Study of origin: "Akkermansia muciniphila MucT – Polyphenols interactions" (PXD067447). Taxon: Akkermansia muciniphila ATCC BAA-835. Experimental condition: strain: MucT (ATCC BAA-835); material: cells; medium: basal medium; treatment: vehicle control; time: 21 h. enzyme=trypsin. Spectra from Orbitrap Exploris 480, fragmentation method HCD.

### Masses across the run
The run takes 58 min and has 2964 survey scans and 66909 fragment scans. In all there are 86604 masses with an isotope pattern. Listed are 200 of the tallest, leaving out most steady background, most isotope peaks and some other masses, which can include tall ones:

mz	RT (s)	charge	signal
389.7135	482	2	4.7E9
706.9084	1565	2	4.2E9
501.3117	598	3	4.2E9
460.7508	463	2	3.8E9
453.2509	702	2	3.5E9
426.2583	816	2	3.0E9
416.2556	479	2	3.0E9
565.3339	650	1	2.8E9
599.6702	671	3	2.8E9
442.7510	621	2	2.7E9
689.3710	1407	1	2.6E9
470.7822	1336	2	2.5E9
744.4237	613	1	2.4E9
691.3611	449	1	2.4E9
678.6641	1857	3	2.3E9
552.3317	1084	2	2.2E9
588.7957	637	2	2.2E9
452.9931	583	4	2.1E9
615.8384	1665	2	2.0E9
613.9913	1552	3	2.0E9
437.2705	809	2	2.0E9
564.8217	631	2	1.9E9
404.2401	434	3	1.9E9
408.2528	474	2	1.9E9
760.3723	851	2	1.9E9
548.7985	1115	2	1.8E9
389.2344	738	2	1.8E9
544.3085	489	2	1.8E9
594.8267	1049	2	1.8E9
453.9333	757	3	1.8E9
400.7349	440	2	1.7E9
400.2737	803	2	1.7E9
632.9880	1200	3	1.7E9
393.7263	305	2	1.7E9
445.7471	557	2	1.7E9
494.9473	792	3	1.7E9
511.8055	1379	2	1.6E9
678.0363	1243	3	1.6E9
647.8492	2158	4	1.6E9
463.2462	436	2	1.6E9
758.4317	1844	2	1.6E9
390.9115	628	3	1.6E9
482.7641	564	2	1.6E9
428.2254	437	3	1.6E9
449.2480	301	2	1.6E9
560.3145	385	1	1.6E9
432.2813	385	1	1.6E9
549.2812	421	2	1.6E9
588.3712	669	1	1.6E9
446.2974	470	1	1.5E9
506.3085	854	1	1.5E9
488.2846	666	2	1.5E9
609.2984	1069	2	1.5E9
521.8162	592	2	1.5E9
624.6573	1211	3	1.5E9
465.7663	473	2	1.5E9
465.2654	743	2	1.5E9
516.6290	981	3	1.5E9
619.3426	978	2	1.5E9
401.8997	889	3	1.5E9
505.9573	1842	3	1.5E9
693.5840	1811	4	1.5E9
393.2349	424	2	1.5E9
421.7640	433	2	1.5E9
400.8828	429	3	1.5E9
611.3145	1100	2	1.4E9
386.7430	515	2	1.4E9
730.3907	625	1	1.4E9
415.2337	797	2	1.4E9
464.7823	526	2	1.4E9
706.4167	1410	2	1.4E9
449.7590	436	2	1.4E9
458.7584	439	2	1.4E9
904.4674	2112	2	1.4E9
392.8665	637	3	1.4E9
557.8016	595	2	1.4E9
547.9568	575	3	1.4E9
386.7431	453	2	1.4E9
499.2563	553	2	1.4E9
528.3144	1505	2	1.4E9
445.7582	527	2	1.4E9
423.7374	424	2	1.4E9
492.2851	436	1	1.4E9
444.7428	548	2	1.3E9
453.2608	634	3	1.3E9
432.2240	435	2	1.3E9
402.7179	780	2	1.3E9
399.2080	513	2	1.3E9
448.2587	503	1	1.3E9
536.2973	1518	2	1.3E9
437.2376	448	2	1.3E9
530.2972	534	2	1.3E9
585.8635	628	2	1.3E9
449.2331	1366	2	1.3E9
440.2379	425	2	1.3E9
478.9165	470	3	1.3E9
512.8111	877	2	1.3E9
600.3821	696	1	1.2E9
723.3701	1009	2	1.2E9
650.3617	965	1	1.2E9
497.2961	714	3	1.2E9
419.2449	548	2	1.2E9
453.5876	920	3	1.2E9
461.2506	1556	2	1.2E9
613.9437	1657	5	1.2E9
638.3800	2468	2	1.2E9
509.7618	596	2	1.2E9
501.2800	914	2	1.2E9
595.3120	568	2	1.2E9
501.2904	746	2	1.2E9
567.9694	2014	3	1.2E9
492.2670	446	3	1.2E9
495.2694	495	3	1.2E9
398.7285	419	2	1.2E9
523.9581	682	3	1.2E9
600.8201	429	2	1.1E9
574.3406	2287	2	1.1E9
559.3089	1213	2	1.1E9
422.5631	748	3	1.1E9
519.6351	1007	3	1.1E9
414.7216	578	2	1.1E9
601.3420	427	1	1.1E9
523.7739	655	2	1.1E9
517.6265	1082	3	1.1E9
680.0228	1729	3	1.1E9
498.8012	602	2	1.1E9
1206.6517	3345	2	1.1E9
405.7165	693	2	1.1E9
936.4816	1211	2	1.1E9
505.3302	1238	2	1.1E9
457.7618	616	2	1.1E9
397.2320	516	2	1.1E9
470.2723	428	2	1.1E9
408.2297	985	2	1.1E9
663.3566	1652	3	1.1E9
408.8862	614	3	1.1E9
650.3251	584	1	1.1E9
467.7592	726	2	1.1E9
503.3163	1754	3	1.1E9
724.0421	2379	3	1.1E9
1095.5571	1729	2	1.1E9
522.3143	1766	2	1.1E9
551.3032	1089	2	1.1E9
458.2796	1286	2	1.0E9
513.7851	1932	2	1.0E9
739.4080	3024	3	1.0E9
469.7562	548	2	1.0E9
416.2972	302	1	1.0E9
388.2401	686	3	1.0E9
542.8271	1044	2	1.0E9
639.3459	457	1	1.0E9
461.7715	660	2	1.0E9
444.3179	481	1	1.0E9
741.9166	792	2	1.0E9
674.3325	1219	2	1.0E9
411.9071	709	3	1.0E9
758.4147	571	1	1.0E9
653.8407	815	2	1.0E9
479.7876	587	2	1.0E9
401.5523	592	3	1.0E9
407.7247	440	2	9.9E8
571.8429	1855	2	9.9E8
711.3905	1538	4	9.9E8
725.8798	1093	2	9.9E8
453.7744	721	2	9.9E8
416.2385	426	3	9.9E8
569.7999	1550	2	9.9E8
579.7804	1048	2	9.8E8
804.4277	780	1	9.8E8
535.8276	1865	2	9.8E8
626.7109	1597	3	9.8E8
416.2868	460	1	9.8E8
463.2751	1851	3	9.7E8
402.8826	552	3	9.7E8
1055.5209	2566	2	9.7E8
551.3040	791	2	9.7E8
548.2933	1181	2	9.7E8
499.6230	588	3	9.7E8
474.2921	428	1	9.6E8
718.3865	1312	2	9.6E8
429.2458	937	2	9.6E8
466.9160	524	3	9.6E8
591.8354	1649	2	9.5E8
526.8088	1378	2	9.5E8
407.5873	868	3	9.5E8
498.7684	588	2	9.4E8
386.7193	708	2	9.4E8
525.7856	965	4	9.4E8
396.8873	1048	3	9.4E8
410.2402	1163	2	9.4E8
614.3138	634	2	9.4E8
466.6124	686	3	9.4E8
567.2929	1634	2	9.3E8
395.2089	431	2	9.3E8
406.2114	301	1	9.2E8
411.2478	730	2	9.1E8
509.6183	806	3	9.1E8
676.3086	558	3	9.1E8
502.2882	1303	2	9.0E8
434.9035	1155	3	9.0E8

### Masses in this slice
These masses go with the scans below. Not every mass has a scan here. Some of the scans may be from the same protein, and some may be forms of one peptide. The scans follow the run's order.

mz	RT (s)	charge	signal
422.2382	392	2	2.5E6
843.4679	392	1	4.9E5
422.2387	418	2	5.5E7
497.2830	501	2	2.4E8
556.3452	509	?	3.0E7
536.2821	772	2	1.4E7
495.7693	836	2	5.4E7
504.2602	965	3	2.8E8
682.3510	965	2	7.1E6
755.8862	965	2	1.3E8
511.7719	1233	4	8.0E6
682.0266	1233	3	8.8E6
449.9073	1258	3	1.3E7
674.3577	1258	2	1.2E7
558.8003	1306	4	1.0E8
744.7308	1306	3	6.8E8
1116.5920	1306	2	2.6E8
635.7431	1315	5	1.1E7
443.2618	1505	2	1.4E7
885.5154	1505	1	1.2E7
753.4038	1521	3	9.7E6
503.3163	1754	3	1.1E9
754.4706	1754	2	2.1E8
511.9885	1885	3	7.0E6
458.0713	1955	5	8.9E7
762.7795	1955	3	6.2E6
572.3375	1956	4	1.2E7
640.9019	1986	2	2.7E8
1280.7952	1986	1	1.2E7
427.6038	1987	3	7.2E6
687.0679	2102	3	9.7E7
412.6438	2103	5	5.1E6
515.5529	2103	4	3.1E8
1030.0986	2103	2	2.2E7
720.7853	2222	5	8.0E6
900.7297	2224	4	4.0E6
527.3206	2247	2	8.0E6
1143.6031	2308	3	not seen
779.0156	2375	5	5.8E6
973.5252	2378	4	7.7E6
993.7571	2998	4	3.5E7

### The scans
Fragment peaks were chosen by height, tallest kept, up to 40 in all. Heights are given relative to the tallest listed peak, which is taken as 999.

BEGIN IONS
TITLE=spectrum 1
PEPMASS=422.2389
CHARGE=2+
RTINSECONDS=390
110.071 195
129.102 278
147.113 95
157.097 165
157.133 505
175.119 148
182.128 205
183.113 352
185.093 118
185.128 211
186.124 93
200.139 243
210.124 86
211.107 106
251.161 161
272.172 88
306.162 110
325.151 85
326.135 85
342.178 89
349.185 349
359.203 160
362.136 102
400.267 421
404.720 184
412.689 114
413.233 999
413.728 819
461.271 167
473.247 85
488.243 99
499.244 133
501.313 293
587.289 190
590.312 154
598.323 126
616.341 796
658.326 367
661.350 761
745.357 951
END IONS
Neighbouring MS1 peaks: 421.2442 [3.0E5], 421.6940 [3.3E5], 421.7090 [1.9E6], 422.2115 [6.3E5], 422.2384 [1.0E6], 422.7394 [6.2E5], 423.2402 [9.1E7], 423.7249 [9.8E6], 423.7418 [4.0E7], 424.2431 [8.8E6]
Candidate sequences:
1. QVDTPRK | probable
Source protein: Large ribosomal subunit protein uL13 (rplM, B2URH4)
Labelled peaks:
y1-H2O: 129.102
y1: 147.113
a2: 200.139
b2-H2O: 210.124
b2-NH3: 211.107
y4 2+: 251.161
b3-H2O: 325.151
b3-NH3: 326.135
b6 2+: 349.185
y3: 400.267
precursor-H2O 2+: 413.233
precursor-NH3 2+: 413.728
y4: 501.313
y5: 616.341

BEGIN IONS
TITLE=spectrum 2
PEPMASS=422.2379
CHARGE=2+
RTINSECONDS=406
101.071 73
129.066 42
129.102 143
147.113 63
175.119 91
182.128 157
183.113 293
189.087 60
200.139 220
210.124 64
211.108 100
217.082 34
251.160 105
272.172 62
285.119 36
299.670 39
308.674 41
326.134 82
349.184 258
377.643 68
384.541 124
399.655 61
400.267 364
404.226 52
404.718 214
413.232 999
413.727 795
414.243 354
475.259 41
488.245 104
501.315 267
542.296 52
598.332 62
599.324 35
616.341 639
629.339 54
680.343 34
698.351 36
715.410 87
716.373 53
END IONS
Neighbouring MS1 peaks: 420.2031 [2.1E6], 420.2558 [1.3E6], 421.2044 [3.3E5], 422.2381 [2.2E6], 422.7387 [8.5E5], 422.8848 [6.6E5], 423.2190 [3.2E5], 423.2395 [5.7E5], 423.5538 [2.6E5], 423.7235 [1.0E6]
The same precursor as scan 1 and at about the same time. Shared peaks include that scan's b6 2+, y1, y3, y4, y4 2+ and y5.
Candidate sequences:
1. QVDTPRK | secure
Source protein: Large ribosomal subunit protein uL13 (rplM, B2URH4)
Labelled peaks:
a1: 101.071
y1-H2O: 129.102
y1: 147.113
internal DT-CO: 189.087
a2: 200.139
b2-H2O: 210.124
b2-NH3: 211.108
internal DT: 217.082
y4 2+: 251.160
y5-H2O 2+: 299.670
y5 2+: 308.674
b3-NH3: 326.134
b6 2+: 349.184
y3: 400.267
precursor-H2O 2+: 413.232
precursor-NH3 2+: 413.727
y4: 501.315
y5-H2O: 598.332
y5: 616.341
y6: 715.410

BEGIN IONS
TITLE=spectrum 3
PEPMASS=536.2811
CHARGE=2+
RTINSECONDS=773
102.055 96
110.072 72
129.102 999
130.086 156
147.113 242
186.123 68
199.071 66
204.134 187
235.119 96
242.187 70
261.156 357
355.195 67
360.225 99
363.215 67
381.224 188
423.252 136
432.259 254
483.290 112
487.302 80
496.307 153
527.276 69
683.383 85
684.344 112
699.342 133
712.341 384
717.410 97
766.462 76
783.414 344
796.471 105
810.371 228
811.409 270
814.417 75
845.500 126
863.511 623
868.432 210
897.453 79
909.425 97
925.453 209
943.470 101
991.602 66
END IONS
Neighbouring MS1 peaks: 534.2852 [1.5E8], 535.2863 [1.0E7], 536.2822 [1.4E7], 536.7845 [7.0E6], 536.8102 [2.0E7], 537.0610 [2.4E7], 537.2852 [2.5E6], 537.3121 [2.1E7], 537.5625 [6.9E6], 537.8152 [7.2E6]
Candidate sequences:
1. TRFSGYVGGK | secure
Source protein: Large ribosomal subunit protein uL13 (rplM, B2URH4)
Labelled peaks:
y1-H2O: 129.102
y1-NH3: 130.086
y1: 147.113
y2-H2O: 186.123
y2: 204.134
y3: 261.156
y4: 360.225
precursor-H2O 2+: 527.276
a6: 684.344
b6: 712.341
a7: 783.414
b7: 811.409
y8: 814.417
b8: 868.432
a9: 897.453
b9: 925.453

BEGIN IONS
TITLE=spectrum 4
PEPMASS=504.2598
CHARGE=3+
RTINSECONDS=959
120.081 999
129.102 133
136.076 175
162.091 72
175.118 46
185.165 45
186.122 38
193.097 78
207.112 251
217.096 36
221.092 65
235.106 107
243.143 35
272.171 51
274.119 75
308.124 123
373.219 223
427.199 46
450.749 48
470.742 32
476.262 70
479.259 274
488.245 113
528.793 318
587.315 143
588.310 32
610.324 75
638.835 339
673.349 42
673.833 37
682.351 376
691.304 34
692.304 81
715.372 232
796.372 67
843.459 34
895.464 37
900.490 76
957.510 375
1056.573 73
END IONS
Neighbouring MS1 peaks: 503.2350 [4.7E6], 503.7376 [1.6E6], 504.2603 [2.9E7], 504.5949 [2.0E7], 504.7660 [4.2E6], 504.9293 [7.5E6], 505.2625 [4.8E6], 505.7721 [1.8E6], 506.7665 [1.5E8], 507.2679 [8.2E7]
Candidate sequences:
1. FSGYVGGKQVDTPR | secure
Source protein: Large ribosomal subunit protein uL13 (rplM, B2URH4)
Labelled peaks:
immonium F: 120.081
immonium Y: 136.076
y1: 175.118
internal GK: 186.122
internal GY-CO: 193.097
a2: 207.112
b2-H2O: 217.096
internal GY: 221.092
b2: 235.106
internal GGK: 243.143
y2: 272.171
b3-H2O: 274.119
internal SGY: 308.124
y3: 373.219
y8 2+: 450.749
y9-NH3 2+: 470.742
y9 2+: 479.259
y4: 488.245
y10 2+: 528.793
y5: 587.315
y11 2+: 610.324
y12 2+: 638.835
y13-H2O 2+: 673.349
y13-NH3 2+: 673.833
y13 2+: 682.351
y6: 715.372
y7: 843.459
y8: 900.490
y9: 957.510
y10: 1056.573

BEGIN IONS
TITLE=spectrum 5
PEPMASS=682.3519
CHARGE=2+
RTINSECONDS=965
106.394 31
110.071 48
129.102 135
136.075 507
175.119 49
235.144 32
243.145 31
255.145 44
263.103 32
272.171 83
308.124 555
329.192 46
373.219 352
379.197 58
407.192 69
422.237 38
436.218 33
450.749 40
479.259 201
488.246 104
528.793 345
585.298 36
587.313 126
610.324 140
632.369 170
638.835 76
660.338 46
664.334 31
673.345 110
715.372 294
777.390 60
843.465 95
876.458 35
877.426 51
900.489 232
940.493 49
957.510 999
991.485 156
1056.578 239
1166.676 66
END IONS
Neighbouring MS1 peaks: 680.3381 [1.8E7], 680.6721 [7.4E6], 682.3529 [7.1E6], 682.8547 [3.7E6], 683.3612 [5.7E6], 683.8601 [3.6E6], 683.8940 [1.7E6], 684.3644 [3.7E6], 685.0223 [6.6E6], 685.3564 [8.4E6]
Compared with scan 4, this peptide measures about 147.07 Da lighter. The two peak together, so the shorter may have broken off the longer in the ion source. Recurring here: that scan's y8, y8 2+, y9, y9 2+, y10, y10 2+, y11 2+ and y12 2+.
Candidate sequences:
1. SGYVGGKQVDTPR | secure
Source protein: Large ribosomal subunit protein uL13 (rplM, B2URH4)
Labelled peaks:
immonium Y: 136.075
y1: 175.119
internal GGK: 243.145
y2-NH3: 255.145
y2: 272.171
b3: 308.124
y3: 373.219
a4: 379.197
b4: 407.192
y7 2+: 422.237
y8 2+: 450.749
y9 2+: 479.259
y4: 488.246
y10 2+: 528.793
y5: 587.313
y11 2+: 610.324
y12 2+: 638.835
precursor-H2O 2+: 673.345
y6: 715.372
b8: 777.390
y7: 843.465
b9: 876.458
y8: 900.489
y9: 957.510
b10: 991.485
y10: 1056.578

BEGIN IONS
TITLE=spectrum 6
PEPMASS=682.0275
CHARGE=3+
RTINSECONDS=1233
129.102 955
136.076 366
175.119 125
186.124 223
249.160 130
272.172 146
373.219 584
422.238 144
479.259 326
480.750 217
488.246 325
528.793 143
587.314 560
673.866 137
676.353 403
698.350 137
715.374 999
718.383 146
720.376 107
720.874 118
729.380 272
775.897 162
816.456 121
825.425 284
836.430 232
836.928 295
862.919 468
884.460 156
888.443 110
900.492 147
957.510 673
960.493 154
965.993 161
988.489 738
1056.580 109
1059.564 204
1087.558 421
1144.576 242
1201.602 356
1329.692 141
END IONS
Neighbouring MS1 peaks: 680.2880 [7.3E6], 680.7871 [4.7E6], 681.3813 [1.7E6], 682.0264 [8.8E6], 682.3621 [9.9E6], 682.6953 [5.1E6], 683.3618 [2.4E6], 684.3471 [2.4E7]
Against scan 4, the neutral mass is about 533.30 Da heavier. Shared peaks include scan 4's y4, y5, y6, y8, y9, y9 2+, y10 and y10 2+.
Candidate sequences:
1. IYTRFSGYVGGKQVDTPR | secure
Source protein: Large ribosomal subunit protein uL13 (rplM, B2URH4)
Labelled peaks:
immonium Y: 136.076
y1: 175.119
internal GK: 186.124
a2: 249.160
y2: 272.172
y3: 373.219
y7 2+: 422.238
y9 2+: 479.259
y4: 488.246
y10 2+: 528.793
y5: 587.314
precursor-NH3 3+: 676.353
y6-NH3: 698.350
y6: 715.374
b13-H2O 2+: 720.376
b13-NH3 2+: 720.874
b13 2+: 729.380
b7: 825.425
b15 2+: 836.430
b15 2+ isotope: 836.928
y16 2+: 884.460
y8: 900.492
y9: 957.510
a8: 960.493
y17 2+: 965.993
b8: 988.489
y10: 1056.580
a9: 1059.564
b9: 1087.558
b10: 1144.576
b11: 1201.602
b12: 1329.692

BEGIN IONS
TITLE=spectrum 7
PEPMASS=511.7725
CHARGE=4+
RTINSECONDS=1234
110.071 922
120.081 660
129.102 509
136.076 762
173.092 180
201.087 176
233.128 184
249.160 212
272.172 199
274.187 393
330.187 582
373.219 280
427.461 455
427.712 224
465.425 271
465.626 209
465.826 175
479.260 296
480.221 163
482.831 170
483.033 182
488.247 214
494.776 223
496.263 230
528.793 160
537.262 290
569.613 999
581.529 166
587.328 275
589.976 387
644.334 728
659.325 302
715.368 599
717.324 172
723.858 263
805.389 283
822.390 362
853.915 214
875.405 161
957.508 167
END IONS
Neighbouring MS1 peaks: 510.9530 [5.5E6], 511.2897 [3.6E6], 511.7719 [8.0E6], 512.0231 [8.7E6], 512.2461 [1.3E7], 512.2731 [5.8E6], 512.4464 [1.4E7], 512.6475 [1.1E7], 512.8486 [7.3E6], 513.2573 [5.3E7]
The same neutral mass as scan 6, in a different charge state and at about the same time. The peaks in common include scan 6's y2, y3, y4, y6, y9, y9 2+ and y10 2+.
Candidate sequences:
1. IYTRFSGYVGGKQVDTPR | probable
Source protein: Large ribosomal subunit protein uL13 (rplM, B2URH4)
Labelled peaks:
immonium F: 120.081
immonium Y: 136.076
a2: 249.160
y2: 272.172
y3: 373.219
y9 2+: 479.260
y4: 488.247
y10 2+: 528.793
y16 3+: 589.976
y17 3+: 644.334
y6: 715.368
y9: 957.508

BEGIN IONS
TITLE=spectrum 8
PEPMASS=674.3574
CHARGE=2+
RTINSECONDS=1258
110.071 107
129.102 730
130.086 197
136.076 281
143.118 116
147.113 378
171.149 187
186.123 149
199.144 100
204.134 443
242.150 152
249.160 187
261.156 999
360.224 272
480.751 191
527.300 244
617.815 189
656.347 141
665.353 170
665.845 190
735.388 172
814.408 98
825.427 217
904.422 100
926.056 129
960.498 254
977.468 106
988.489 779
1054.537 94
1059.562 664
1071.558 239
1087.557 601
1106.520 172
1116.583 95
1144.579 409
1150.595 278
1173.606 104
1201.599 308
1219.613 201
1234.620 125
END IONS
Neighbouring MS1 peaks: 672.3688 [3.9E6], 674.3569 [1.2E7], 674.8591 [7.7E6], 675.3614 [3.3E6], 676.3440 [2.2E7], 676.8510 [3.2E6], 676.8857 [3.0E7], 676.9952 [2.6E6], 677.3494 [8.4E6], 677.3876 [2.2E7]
Relative to scan 3, this peptide measures about 276.15 Da heavier. The peaks in common include that scan's y1, y2, y3, y4 and y8. Shifted by that mass: scan 3's b6 to 988.489 (b8 here), b7 to 1087.557 (b9 here), b8 to 1144.579 (b10 here), b9 to 1201.599 (b11 here).
Candidate sequences:
1. IYTRFSGYVGGK | secure
Source protein: Large ribosomal subunit protein uL13 (rplM, B2URH4)
Labelled peaks:
y1-H2O: 129.102
y1-NH3: 130.086
immonium Y: 136.076
y1: 147.113
y2-H2O: 186.123
y2: 204.134
a2: 249.160
y3: 261.156
y4: 360.224
y11 2+: 617.815
precursor-H2O 2+: 665.353
precursor-NH3 2+: 665.845
y8: 814.408
b7: 825.427
a8: 960.498
b8: 988.489
y10-NH3: 1054.537
a9: 1059.562
y10: 1071.558
b9: 1087.557
a10: 1116.583
b10: 1144.579
a11: 1173.606
b11: 1201.599
y11: 1234.620

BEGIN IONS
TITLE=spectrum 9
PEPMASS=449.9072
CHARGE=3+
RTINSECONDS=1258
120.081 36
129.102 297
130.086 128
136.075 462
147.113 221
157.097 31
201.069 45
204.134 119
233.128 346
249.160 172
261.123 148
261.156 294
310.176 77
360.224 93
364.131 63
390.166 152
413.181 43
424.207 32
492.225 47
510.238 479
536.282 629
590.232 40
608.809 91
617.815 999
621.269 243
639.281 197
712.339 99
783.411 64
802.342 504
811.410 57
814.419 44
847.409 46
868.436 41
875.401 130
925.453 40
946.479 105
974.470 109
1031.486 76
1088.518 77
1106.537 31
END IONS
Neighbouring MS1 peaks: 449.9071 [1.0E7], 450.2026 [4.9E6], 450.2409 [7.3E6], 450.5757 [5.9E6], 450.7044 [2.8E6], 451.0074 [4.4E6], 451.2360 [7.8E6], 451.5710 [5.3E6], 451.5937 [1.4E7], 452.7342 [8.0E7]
The same neutral mass as scan 8, in a different charge state and at about the same time. Shared peaks include that scan's y1, y2, y3, y4 and y11 2+.
Candidate sequences:
1. IYTRFSGYVGGK | secure
Source protein: Large ribosomal subunit protein uL13 (rplM, B2URH4)
Labelled peaks:
immonium F: 120.081
y1-H2O: 129.102
y1-NH3: 130.086
immonium Y: 136.075
y1: 147.113
internal VG: 157.097
y2: 204.134
a2: 249.160
y3: 261.156
y4: 360.224
y10 2+: 536.282
y11-H2O 2+: 608.809
y11 2+: 617.815

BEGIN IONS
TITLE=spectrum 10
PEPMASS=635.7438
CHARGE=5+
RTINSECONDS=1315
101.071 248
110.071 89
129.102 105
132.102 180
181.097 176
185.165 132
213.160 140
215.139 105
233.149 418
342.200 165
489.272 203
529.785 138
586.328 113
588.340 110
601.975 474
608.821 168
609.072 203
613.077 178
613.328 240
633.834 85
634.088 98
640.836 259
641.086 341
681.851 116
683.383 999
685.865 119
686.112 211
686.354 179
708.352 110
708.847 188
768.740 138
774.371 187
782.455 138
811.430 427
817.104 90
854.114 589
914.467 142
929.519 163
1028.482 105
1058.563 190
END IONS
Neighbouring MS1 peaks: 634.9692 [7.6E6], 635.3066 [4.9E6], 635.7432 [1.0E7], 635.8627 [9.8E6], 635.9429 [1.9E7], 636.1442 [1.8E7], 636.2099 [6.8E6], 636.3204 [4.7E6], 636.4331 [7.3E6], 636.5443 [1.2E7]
Candidate sequences:
1. LGRQQMTKLKVYAGASHPHEAQQPTAITL | uncertain
Source protein: Large ribosomal subunit protein uL13 (rplM, B2URH4), if the peptide is right
Labelled peaks:
immonium Q: 101.071
immonium H: 110.071
y1: 132.102
y2-H2O: 215.139
y2: 233.149
b21 3+: 768.740
b22 3+: 811.430
b23 3+: 854.114
Looks chimeric with: VLEFVPGEKPR [z=2] - b2 213.160, b3 342.200, b4 489.272, y5 586.328, b5 588.340, y6 683.383, y7 782.455, y8 929.519, y9 1058.563

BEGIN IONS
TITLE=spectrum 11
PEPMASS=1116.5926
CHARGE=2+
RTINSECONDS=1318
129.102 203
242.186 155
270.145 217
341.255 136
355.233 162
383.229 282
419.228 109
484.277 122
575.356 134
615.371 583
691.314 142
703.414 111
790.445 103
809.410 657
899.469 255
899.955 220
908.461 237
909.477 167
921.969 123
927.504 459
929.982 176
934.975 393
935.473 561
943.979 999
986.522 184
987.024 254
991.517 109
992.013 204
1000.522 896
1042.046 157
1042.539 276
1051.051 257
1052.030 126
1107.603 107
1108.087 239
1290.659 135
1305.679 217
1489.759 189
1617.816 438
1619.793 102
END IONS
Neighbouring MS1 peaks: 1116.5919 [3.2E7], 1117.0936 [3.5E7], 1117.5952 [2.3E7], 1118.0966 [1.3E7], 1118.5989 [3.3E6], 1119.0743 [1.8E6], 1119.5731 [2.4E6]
Candidate sequences:
1. LKVYAGASHPHEAQQPTAITL | secure
Source protein: Large ribosomal subunit protein uL13 (rplM, B2URH4)
Labelled peaks:
b2: 242.186
internal PTA: 270.145
b3: 341.255
internal PTAI: 383.229
internal PTAIT: 484.277
b5: 575.356
y6: 615.371
internal PHEAQQ: 691.314
b7: 703.414
b8: 790.445
b15 2+: 809.410
b17-NH3 2+: 899.955
b17 2+: 908.461
b9: 927.504
b18-H2O 2+: 934.975
b18-NH3 2+: 935.473
b18 2+: 943.979
b19-H2O 2+: 991.517
b19-NH3 2+: 992.013
b19 2+: 1000.522
b20-H2O 2+: 1042.046
b20-NH3 2+: 1042.539
b20 2+: 1051.051
precursor-NH3 2+: 1108.087
b12: 1290.659
y12: 1305.679
b14: 1489.759
b15: 1617.816

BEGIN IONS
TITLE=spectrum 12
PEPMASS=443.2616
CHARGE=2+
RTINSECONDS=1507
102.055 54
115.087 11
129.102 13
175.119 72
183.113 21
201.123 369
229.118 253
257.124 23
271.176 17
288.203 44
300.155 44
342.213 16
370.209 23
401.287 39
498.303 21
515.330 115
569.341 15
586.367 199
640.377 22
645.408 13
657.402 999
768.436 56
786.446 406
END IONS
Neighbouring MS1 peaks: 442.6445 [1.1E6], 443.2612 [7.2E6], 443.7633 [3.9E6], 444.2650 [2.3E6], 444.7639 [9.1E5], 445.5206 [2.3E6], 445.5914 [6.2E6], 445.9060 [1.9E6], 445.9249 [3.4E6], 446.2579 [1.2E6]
Candidate sequences:
1. VEAANILR | secure
Source protein: Large ribosomal subunit protein uL13 (rplM, B2URH4)
Labelled peaks:
immonium E: 102.055
y1: 175.119
a2: 201.123
b2: 229.118
internal AAN: 257.124
y2-NH3: 271.176
y2: 288.203
b3: 300.155
internal AANI: 370.209
y3: 401.287
y4-NH3: 498.303
y4: 515.330
y5-NH3: 569.341
y5: 586.367
y6-NH3: 640.377
y6: 657.402
y7-H2O: 768.436
y7: 786.446

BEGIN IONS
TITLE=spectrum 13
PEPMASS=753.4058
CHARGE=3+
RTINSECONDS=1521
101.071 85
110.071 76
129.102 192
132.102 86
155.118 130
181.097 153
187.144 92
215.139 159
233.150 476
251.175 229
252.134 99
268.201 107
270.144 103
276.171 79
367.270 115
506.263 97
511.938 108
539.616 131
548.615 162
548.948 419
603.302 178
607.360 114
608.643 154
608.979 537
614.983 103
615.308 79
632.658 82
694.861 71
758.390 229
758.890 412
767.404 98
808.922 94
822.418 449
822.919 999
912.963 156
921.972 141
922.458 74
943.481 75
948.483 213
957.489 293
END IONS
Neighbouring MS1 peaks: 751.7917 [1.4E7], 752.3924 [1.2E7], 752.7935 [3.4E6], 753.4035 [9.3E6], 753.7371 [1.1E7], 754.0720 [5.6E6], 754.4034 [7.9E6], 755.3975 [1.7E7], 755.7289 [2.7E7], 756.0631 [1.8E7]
Candidate sequences:
1. [+26.0157]-LKVYAGASHPHEAQQPTAITL | outside chance
Source protein: Large ribosomal subunit protein uL13 (rplM, B2URH4), if the peptide is right
Labelled peaks:
immonium Q: 101.071
immonium H: 110.071
y1: 132.102
y2-H2O: 215.139
y2: 233.150
b2-NH3: 251.175
internal PTA-H2O: 252.134
b2: 268.201
internal PTA: 270.144
b3: 367.270
b14 2+: 758.390
b14 2+ isotope: 758.890
b15 2+: 822.418

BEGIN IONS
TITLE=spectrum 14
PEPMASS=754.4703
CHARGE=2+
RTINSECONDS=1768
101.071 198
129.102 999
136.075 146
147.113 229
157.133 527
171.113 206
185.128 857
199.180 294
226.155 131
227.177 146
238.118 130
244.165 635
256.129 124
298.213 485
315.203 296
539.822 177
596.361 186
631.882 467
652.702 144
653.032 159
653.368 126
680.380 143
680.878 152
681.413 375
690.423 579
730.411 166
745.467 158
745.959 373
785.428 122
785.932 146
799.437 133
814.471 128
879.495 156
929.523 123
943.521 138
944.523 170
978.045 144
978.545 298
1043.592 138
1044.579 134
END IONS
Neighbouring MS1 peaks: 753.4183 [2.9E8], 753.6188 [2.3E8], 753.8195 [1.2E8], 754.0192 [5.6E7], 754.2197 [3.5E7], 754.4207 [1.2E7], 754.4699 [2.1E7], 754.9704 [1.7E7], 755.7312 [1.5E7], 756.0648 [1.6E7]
Candidate sequences:
1. ARRPELLLELAVK | probable
Source protein: Large ribosomal subunit protein uL13 (rplM, B2URH4)
Labelled peaks:
y1-H2O: 129.102
y1: 147.113
b9 2+: 539.822
b10 2+: 596.361
b11 2+: 631.882
b12 2+: 681.413
precursor-H2O 2+: 745.467
precursor-NH3 2+: 745.959

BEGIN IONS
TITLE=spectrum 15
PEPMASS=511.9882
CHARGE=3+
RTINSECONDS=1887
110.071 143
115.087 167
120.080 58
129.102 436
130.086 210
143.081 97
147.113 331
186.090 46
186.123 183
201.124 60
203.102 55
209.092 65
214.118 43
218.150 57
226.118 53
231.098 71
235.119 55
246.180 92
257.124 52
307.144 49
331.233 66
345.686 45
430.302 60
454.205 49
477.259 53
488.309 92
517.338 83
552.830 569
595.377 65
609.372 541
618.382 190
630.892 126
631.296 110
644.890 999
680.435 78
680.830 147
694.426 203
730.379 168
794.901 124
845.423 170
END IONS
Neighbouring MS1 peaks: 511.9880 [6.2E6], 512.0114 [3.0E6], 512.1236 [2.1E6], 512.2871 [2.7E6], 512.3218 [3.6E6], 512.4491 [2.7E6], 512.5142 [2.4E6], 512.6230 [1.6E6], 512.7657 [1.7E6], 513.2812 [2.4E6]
Candidate sequences: unknown

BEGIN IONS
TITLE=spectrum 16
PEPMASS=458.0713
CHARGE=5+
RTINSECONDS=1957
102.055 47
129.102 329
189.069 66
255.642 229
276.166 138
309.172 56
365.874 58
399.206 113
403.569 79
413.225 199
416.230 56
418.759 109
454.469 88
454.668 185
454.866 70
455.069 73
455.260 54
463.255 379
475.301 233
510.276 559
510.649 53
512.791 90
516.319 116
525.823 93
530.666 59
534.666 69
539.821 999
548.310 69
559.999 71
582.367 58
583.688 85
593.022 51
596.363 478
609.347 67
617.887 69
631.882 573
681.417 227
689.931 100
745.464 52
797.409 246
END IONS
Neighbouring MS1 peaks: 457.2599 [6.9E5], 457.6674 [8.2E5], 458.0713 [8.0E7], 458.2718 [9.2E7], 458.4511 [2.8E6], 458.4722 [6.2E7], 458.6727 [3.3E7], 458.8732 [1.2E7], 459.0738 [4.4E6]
Against scan 14, the neutral mass is about 778.39 Da heavier. Shared peaks include scan 14's b9 2+, b10 2+, b11 2+ and b12 2+.
Candidate sequences:
1. ARRPELLLELAVKGMVPHTR | secure
Source protein: Large ribosomal subunit protein uL13 (rplM, B2URH4)
Labelled peaks:
immonium E: 102.055
internal GM: 189.069
y4 2+: 255.642
y2: 276.166
y8 3+: 309.172
y10 3+: 365.874
y7 2+: 399.206
y11 3+: 403.569
y3: 413.225
internal VKGM: 416.230
b7 2+: 418.759
precursor-H2O 5+: 454.469
precursor-NH3 5+: 454.668
precursor-NH3 5+ isotope: 454.866
precursor-NH3 5+ 2nd isotope: 455.069
y8 2+: 463.255
b8 2+: 475.301
y4: 510.276
y9 2+: 512.791
b14 3+: 516.319
b9 2+: 539.821
y10 2+: 548.310
b15 3+: 559.999
b16 3+: 593.022
b10 2+: 596.363
y5: 609.347
b11 2+: 631.882
b12 2+: 681.417
b13 2+: 745.464
y7: 797.409

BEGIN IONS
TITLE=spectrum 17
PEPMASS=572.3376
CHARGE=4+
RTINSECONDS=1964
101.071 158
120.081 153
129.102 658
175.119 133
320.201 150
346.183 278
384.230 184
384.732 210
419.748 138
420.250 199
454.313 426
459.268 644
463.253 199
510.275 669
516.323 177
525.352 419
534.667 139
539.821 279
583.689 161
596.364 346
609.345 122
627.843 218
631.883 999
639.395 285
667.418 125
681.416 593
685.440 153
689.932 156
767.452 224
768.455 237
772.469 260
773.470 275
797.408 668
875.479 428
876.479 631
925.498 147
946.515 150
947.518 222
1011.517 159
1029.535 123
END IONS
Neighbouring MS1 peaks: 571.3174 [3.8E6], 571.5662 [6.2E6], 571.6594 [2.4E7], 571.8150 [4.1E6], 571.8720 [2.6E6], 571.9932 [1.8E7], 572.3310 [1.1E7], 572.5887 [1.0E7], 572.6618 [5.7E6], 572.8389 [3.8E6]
Same neutral mass as scan 16, at another charge and at about the same time. The peaks in common include scan 16's b10 2+, b11 2+, b12 2+, b14 3+, y4, y5, y7 and y8 2+.
Candidate sequences:
1. ARRPELLLELAVKGMVPHTR | probable
Source protein: Large ribosomal subunit protein uL13 (rplM, B2URH4)
Labelled peaks:
y1: 175.119
y8 2+: 463.253
y4: 510.275
b14 3+: 516.323
b9 2+: 539.821
b10 2+: 596.364
y5: 609.345
b11 2+: 631.883
b12 2+: 681.416
y7: 797.408
y8: 925.498
Looks chimeric with: RALLANQACSLILNGR [z=3] - y3 346.183, b4 454.313, y4 459.268, b5 525.352, b6 639.395, b7 767.452, y7 772.469, y8 875.479, y9 946.515

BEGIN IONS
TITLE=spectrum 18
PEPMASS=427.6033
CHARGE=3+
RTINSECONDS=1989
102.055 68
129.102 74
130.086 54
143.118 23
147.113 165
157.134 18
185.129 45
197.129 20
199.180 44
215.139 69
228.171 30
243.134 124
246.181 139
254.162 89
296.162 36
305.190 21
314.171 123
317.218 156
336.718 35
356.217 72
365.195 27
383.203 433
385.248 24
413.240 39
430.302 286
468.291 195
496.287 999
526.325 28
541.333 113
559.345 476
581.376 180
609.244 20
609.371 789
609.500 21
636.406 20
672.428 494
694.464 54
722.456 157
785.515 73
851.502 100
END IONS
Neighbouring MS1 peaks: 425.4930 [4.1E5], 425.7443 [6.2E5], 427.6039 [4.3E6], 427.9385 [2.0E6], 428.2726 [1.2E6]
Candidate sequences:
1. RPELLLELAVK | secure
Source protein: Large ribosomal subunit protein uL13 (rplM, B2URH4)
Labelled peaks:
immonium E: 102.055
y1-H2O: 129.102
y1-NH3: 130.086
y1: 147.113
internal LA-CO: 157.134
internal LA: 185.129
internal EL-CO: 215.139
y2-H2O: 228.171
internal EL: 243.134
y2: 246.181
b2: 254.162
internal ELA-H2O: 296.162
b5 2+: 305.190
internal ELA: 314.171
y3: 317.218
y6 2+: 336.718
internal ELL: 356.217
b3-H2O: 365.195
b3: 383.203
internal ELAV: 413.240
y4: 430.302
a4: 468.291
b4: 496.287
y5-H2O: 541.333
y5: 559.345
a5: 581.376
b5: 609.371
y6: 672.428
a6: 694.464
b6: 722.456
y7: 785.515
b7: 851.502

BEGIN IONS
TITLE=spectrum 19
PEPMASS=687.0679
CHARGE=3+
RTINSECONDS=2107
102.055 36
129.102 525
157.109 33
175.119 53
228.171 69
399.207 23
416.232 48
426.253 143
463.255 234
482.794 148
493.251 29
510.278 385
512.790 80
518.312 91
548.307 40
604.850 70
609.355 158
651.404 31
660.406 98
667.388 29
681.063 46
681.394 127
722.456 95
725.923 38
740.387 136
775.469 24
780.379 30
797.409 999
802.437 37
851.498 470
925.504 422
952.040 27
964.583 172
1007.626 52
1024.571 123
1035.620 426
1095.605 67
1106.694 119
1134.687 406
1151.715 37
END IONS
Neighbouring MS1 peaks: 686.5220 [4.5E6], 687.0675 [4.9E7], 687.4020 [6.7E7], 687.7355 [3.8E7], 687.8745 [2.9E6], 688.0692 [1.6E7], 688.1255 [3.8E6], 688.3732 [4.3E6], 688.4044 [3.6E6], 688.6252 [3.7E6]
Against scan 16, this peptide measures about 227.14 Da lighter. Recurring here: scan 16's y4, y7, y7 2+, y8 2+, y9 2+ and y10 2+. Moved by the same mass, divided by the ion's charge: scan 16's b9 2+ to 426.253 (b7 2+ here), b10 2+ to 482.794 (b8 2+ here), b11 2+ to 518.312 (b9 2+ here).
Candidate sequences:
1. RPELLLELAVKGMVPHTR | secure
Source protein: Large ribosomal subunit protein uL13 (rplM, B2URH4)
Labelled peaks:
immonium E: 102.055
y1-H2O: 157.109
y1: 175.119
internal VK: 228.171
y7 2+: 399.207
internal VKGM: 416.232
b7 2+: 426.253
y8 2+: 463.255
b8 2+: 482.794
y4-NH3: 493.251
y4: 510.278
y9 2+: 512.790
b9 2+: 518.312
y10 2+: 548.307
y11 2+: 604.850
b12-H2O 2+: 651.404
b12 2+: 660.406
precursor-H2O 3+: 681.063
precursor-NH3 3+: 681.394
b6: 722.456
b13 2+: 725.923
y6: 740.387
y7-NH3: 780.379
y7: 797.409
b7: 851.498
y8: 925.504
y17 2+: 952.040
b8: 964.583
a9: 1007.626
y9: 1024.571
b9: 1035.620
y10: 1095.605
a10: 1106.694
b10: 1134.687

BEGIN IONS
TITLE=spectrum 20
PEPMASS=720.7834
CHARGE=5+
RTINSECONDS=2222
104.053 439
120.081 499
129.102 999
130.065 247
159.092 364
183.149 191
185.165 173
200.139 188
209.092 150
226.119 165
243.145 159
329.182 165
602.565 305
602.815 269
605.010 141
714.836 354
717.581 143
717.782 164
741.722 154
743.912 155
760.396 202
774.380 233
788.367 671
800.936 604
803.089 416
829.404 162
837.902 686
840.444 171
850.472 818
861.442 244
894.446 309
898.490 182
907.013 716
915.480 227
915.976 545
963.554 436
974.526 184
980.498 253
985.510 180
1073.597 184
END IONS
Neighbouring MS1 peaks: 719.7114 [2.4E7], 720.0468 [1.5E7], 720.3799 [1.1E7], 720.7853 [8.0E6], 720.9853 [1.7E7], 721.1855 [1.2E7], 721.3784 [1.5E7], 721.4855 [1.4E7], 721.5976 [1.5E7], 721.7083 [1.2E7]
Candidate sequences:
1. NKTIFTPHVDCGDFVIIVNADKVVLTGNKENAK | probable
Source protein: Large ribosomal subunit protein uL13 (rplM, B2URH4)
Labelled peaks:
immonium F: 120.081
y1-H2O: 129.102
y2-H2O: 200.139
b2-NH3: 226.119
b2: 243.145
y17 3+: 605.010
b13 2+: 714.836
y14 2+: 743.912
y7: 760.396
b14 2+: 788.367
y15 2+: 800.936
b15 2+: 837.902
y16 2+: 850.472
y8: 861.442
b16 2+: 894.446
y17 2+: 907.013
y18 2+: 963.554
y9: 974.526
y10: 1073.597

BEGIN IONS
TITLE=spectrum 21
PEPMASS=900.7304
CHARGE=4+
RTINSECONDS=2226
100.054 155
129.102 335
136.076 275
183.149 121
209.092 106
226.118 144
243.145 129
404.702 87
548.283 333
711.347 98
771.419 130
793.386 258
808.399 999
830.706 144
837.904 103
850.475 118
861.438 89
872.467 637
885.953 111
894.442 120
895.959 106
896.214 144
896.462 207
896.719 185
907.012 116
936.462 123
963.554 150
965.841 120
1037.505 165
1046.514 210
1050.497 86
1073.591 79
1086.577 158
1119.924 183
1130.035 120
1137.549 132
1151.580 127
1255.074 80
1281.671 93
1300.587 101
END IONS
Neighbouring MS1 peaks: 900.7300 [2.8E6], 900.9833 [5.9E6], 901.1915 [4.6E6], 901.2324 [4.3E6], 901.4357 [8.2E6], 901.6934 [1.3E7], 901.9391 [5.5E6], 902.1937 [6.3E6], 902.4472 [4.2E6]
The same neutral mass as scan 20, at another charge and at about the same time. The peaks in common include that scan's b2, b15 2+, b16 2+, y8, y10, y16 2+, y17 2+ and y18 2+.
Candidate sequences:
1. NKTIFTPHVDCGDFVIIVNADKVVLTGNKENAK | probable
Source protein: Large ribosomal subunit protein uL13 (rplM, B2URH4)
Labelled peaks:
y1-H2O: 129.102
b2-NH3: 226.118
b2: 243.145
b15 2+: 837.904
y16 2+: 850.475
y8: 861.438
b16 2+: 894.442
precursor-H2O 4+: 896.214
precursor-NH3 4+: 896.462
precursor-NH3 4+ isotope: 896.719
y17 2+: 907.012
y18 2+: 963.554
y27 3+: 965.841
y10: 1073.591
y31 3+: 1119.924
y24 2+: 1281.671
Looks chimeric with: DWKEIKVPSSWQTQGYGTPIYSNQPYPFER [z=4] - y4 548.283, y5 711.347, y6 808.399, y7 936.462, y8 1050.497, y10 1300.587

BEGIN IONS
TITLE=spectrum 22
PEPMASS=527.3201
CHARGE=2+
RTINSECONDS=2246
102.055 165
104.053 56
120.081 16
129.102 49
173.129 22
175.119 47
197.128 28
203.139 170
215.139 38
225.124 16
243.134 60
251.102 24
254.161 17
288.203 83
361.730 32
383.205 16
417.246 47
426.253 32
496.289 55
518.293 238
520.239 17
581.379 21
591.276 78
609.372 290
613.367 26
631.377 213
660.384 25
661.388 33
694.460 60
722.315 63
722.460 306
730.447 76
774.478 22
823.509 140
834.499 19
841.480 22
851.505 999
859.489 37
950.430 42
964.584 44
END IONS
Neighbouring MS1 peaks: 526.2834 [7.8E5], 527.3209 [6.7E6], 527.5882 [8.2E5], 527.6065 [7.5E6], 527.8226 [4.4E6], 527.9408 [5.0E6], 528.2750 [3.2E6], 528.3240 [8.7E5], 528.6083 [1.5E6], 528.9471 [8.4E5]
Compared with scan 18, the neutral mass is about 227.16 Da lighter. Recurring here: that scan's b2, b3, b4, b5, b6 and b7. Shifted by that mass: scan 18's y4 to 203.139 (y2 here).
Candidate sequences:
1. RPELLLELA | secure
Source protein: Large ribosomal subunit protein uL13 (rplM, B2URH4)
Labelled peaks:
immonium E: 102.055
y2: 203.139
internal EL-CO: 215.139
internal EL-H2O: 225.124
internal EL: 243.134
b2: 254.161
b6 2+: 361.730
b3: 383.205
b7-H2O 2+: 417.246
b7 2+: 426.253
b4: 496.289
a5: 581.379
b5: 609.372
a6: 694.460
b6: 722.460
a7: 823.509
b7: 851.505
b8: 964.584

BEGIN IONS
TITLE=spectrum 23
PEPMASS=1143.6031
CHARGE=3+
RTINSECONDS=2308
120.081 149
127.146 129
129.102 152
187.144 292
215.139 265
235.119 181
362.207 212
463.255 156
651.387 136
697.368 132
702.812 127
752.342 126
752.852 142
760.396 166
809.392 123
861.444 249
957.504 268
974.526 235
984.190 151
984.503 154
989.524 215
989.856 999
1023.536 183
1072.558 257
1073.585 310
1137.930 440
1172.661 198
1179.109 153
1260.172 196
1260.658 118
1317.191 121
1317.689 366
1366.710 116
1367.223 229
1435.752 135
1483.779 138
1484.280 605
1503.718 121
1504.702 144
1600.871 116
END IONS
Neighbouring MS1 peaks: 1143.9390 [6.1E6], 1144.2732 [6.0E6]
Candidate sequences:
1. TIFTPHVDC[+71.0371]GDFVIIVNADKVVLTGNKENAK | outside chance
Source protein: Large ribosomal subunit protein uL13 (rplM, B2URH4), if the peptide is right
Labelled peaks:
immonium F: 120.081
y1-H2O: 129.102
a2: 187.144
b2: 215.139
internal PH: 235.119
b3: 362.207
b4: 463.255
b6: 697.368
b12 2+: 702.812
b13 2+: 752.342
y7: 760.396
y8: 861.444
y9-NH3: 957.504
y9: 974.526
y10: 1073.585
precursor-NH3 3+: 1137.930
y11: 1172.661
y24 2+: 1317.191
y24 2+ isotope: 1317.689
y25 2+: 1366.710
y25 2+ isotope: 1367.223
y27 2+: 1483.779
b13: 1503.718
y15: 1600.871

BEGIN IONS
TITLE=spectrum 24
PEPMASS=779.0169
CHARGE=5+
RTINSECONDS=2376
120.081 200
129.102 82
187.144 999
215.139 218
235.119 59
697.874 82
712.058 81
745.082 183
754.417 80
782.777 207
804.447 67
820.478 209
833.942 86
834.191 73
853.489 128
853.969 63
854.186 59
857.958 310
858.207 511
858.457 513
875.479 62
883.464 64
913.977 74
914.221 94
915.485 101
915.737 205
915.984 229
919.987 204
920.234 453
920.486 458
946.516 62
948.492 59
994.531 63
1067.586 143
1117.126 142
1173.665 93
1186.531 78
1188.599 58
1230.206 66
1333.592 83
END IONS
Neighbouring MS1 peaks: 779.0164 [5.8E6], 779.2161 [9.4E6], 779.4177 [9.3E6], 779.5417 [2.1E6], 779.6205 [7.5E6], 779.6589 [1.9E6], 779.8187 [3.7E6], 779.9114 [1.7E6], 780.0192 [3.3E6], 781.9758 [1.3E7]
Candidate sequences:
1. TIFTPHVDCGDFVIIVNADKVVLTGNKENAKIYTR | probable
Source protein: Large ribosomal subunit protein uL13 (rplM, B2URH4)
Labelled peaks:
immonium F: 120.081
a2: 187.144
b2: 215.139
internal PH: 235.119
y12 2+: 697.874
y19 3+: 712.058
y20 3+: 745.082
y13 2+: 754.417
y21 3+: 782.777
y22 3+: 820.478
y15 2+: 853.489
y8: 994.531
y19 2+: 1067.586
y20 2+: 1117.126
y21 2+: 1173.665
b11: 1186.531
y22 2+: 1230.206
b12: 1333.592

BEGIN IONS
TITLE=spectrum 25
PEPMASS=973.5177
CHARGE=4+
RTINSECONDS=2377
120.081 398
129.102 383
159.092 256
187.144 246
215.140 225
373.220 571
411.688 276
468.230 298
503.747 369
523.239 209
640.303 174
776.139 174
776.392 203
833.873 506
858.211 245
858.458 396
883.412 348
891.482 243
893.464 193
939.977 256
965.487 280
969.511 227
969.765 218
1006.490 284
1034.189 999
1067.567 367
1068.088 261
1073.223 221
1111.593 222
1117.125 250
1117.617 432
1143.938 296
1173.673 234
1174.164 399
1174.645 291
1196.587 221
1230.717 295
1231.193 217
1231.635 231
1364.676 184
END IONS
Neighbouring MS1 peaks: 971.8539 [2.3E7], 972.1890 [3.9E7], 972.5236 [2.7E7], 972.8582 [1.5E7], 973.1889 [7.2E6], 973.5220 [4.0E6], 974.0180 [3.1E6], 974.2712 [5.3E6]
Same neutral mass as scan 24, at another charge and at about the same time. The peaks in common include that scan's b2, y19 2+, y20 2+ and y21 2+.
Candidate sequences:
1. TIFTPHVDCGDFVIIVNADKVVLTGNKENAKIYTR | uncertain
Source protein: Large ribosomal subunit protein uL13 (rplM, B2URH4), if the peptide is right
Labelled peaks:
immonium F: 120.081
a2: 187.144
b2: 215.140
b8-H2O: 893.464
y19 2+: 1067.567
y20 2+: 1117.125
y20 2+ isotope: 1117.617
y21 2+: 1173.673
y21 2+ isotope: 1174.164

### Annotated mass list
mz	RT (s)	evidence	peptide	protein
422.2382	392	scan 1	QVDTPRK	rplM
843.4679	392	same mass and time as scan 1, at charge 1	QVDTPRK	rplM
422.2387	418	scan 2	QVDTPRK	rplM
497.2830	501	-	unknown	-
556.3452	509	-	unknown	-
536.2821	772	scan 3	TRFSGYVGGK	rplM
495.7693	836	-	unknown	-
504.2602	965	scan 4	FSGYVGGKQVDTPR	rplM
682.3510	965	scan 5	SGYVGGKQVDTPR	rplM
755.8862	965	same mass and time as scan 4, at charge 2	FSGYVGGKQVDTPR	rplM
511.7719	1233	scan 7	IYTRFSGYVGGKQVDTPR	rplM
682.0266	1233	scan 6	IYTRFSGYVGGKQVDTPR	rplM
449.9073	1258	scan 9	IYTRFSGYVGGK	rplM
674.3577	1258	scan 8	IYTRFSGYVGGK	rplM
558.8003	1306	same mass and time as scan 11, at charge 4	LKVYAGASHPHEAQQPTAITL	rplM
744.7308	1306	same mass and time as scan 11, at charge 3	LKVYAGASHPHEAQQPTAITL	rplM
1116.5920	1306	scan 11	LKVYAGASHPHEAQQPTAITL	rplM
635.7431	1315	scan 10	LGRQQMTKLKVYAGASHPHEAQQPTAITL (uncertain)	rplM, if the peptide is right
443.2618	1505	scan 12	VEAANILR	rplM
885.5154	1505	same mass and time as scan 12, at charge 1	VEAANILR	rplM
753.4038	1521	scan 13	[+26.0157]-LKVYAGASHPHEAQQPTAITL (only a guess)	rplM, if the peptide is right
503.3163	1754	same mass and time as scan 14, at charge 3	ARRPELLLELAVK	rplM
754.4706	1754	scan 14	ARRPELLLELAVK	rplM
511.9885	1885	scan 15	unknown	-
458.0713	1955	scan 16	ARRPELLLELAVKGMVPHTR	rplM
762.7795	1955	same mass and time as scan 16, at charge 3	ARRPELLLELAVKGMVPHTR	rplM
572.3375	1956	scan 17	ARRPELLLELAVKGMVPHTR	rplM
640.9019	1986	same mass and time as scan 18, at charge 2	RPELLLELAVK	rplM
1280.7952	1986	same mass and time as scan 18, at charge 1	RPELLLELAVK	rplM
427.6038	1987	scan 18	RPELLLELAVK	rplM
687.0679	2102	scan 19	RPELLLELAVKGMVPHTR	rplM
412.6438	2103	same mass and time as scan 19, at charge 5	RPELLLELAVKGMVPHTR	rplM
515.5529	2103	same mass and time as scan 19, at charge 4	RPELLLELAVKGMVPHTR	rplM
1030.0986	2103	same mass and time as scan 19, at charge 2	RPELLLELAVKGMVPHTR	rplM
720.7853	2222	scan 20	NKTIFTPHVDCGDFVIIVNADKVVLTGNKENAK	rplM
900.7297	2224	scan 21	NKTIFTPHVDCGDFVIIVNADKVVLTGNKENAK	rplM
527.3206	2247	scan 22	RPELLLELA	rplM
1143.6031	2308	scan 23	TIFTPHVDC[+71.0371]GDFVIIVNADKVVLTGNKENAK (only a guess)	rplM, if the peptide is right
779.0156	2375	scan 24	TIFTPHVDCGDFVIIVNADKVVLTGNKENAKIYTR	rplM
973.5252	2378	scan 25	TIFTPHVDCGDFVIIVNADKVVLTGNKENAKIYTR (uncertain)	rplM, if the peptide is right
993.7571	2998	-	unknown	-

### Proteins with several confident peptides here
- Scans 1, 2, 3, 4, 5, 6, 7, 8, 9, 11, 12, 14, 16, 17, 18, 19, 20, 21, 22 and 24: 15 peptides of Large ribosomal subunit protein uL13 (rplM, B2URH4). These scans cover residues 30-37, 40-91, 94-113 and 122-142 of its 142 residues. Scans 10, 13, 23 and 25 may belong here too.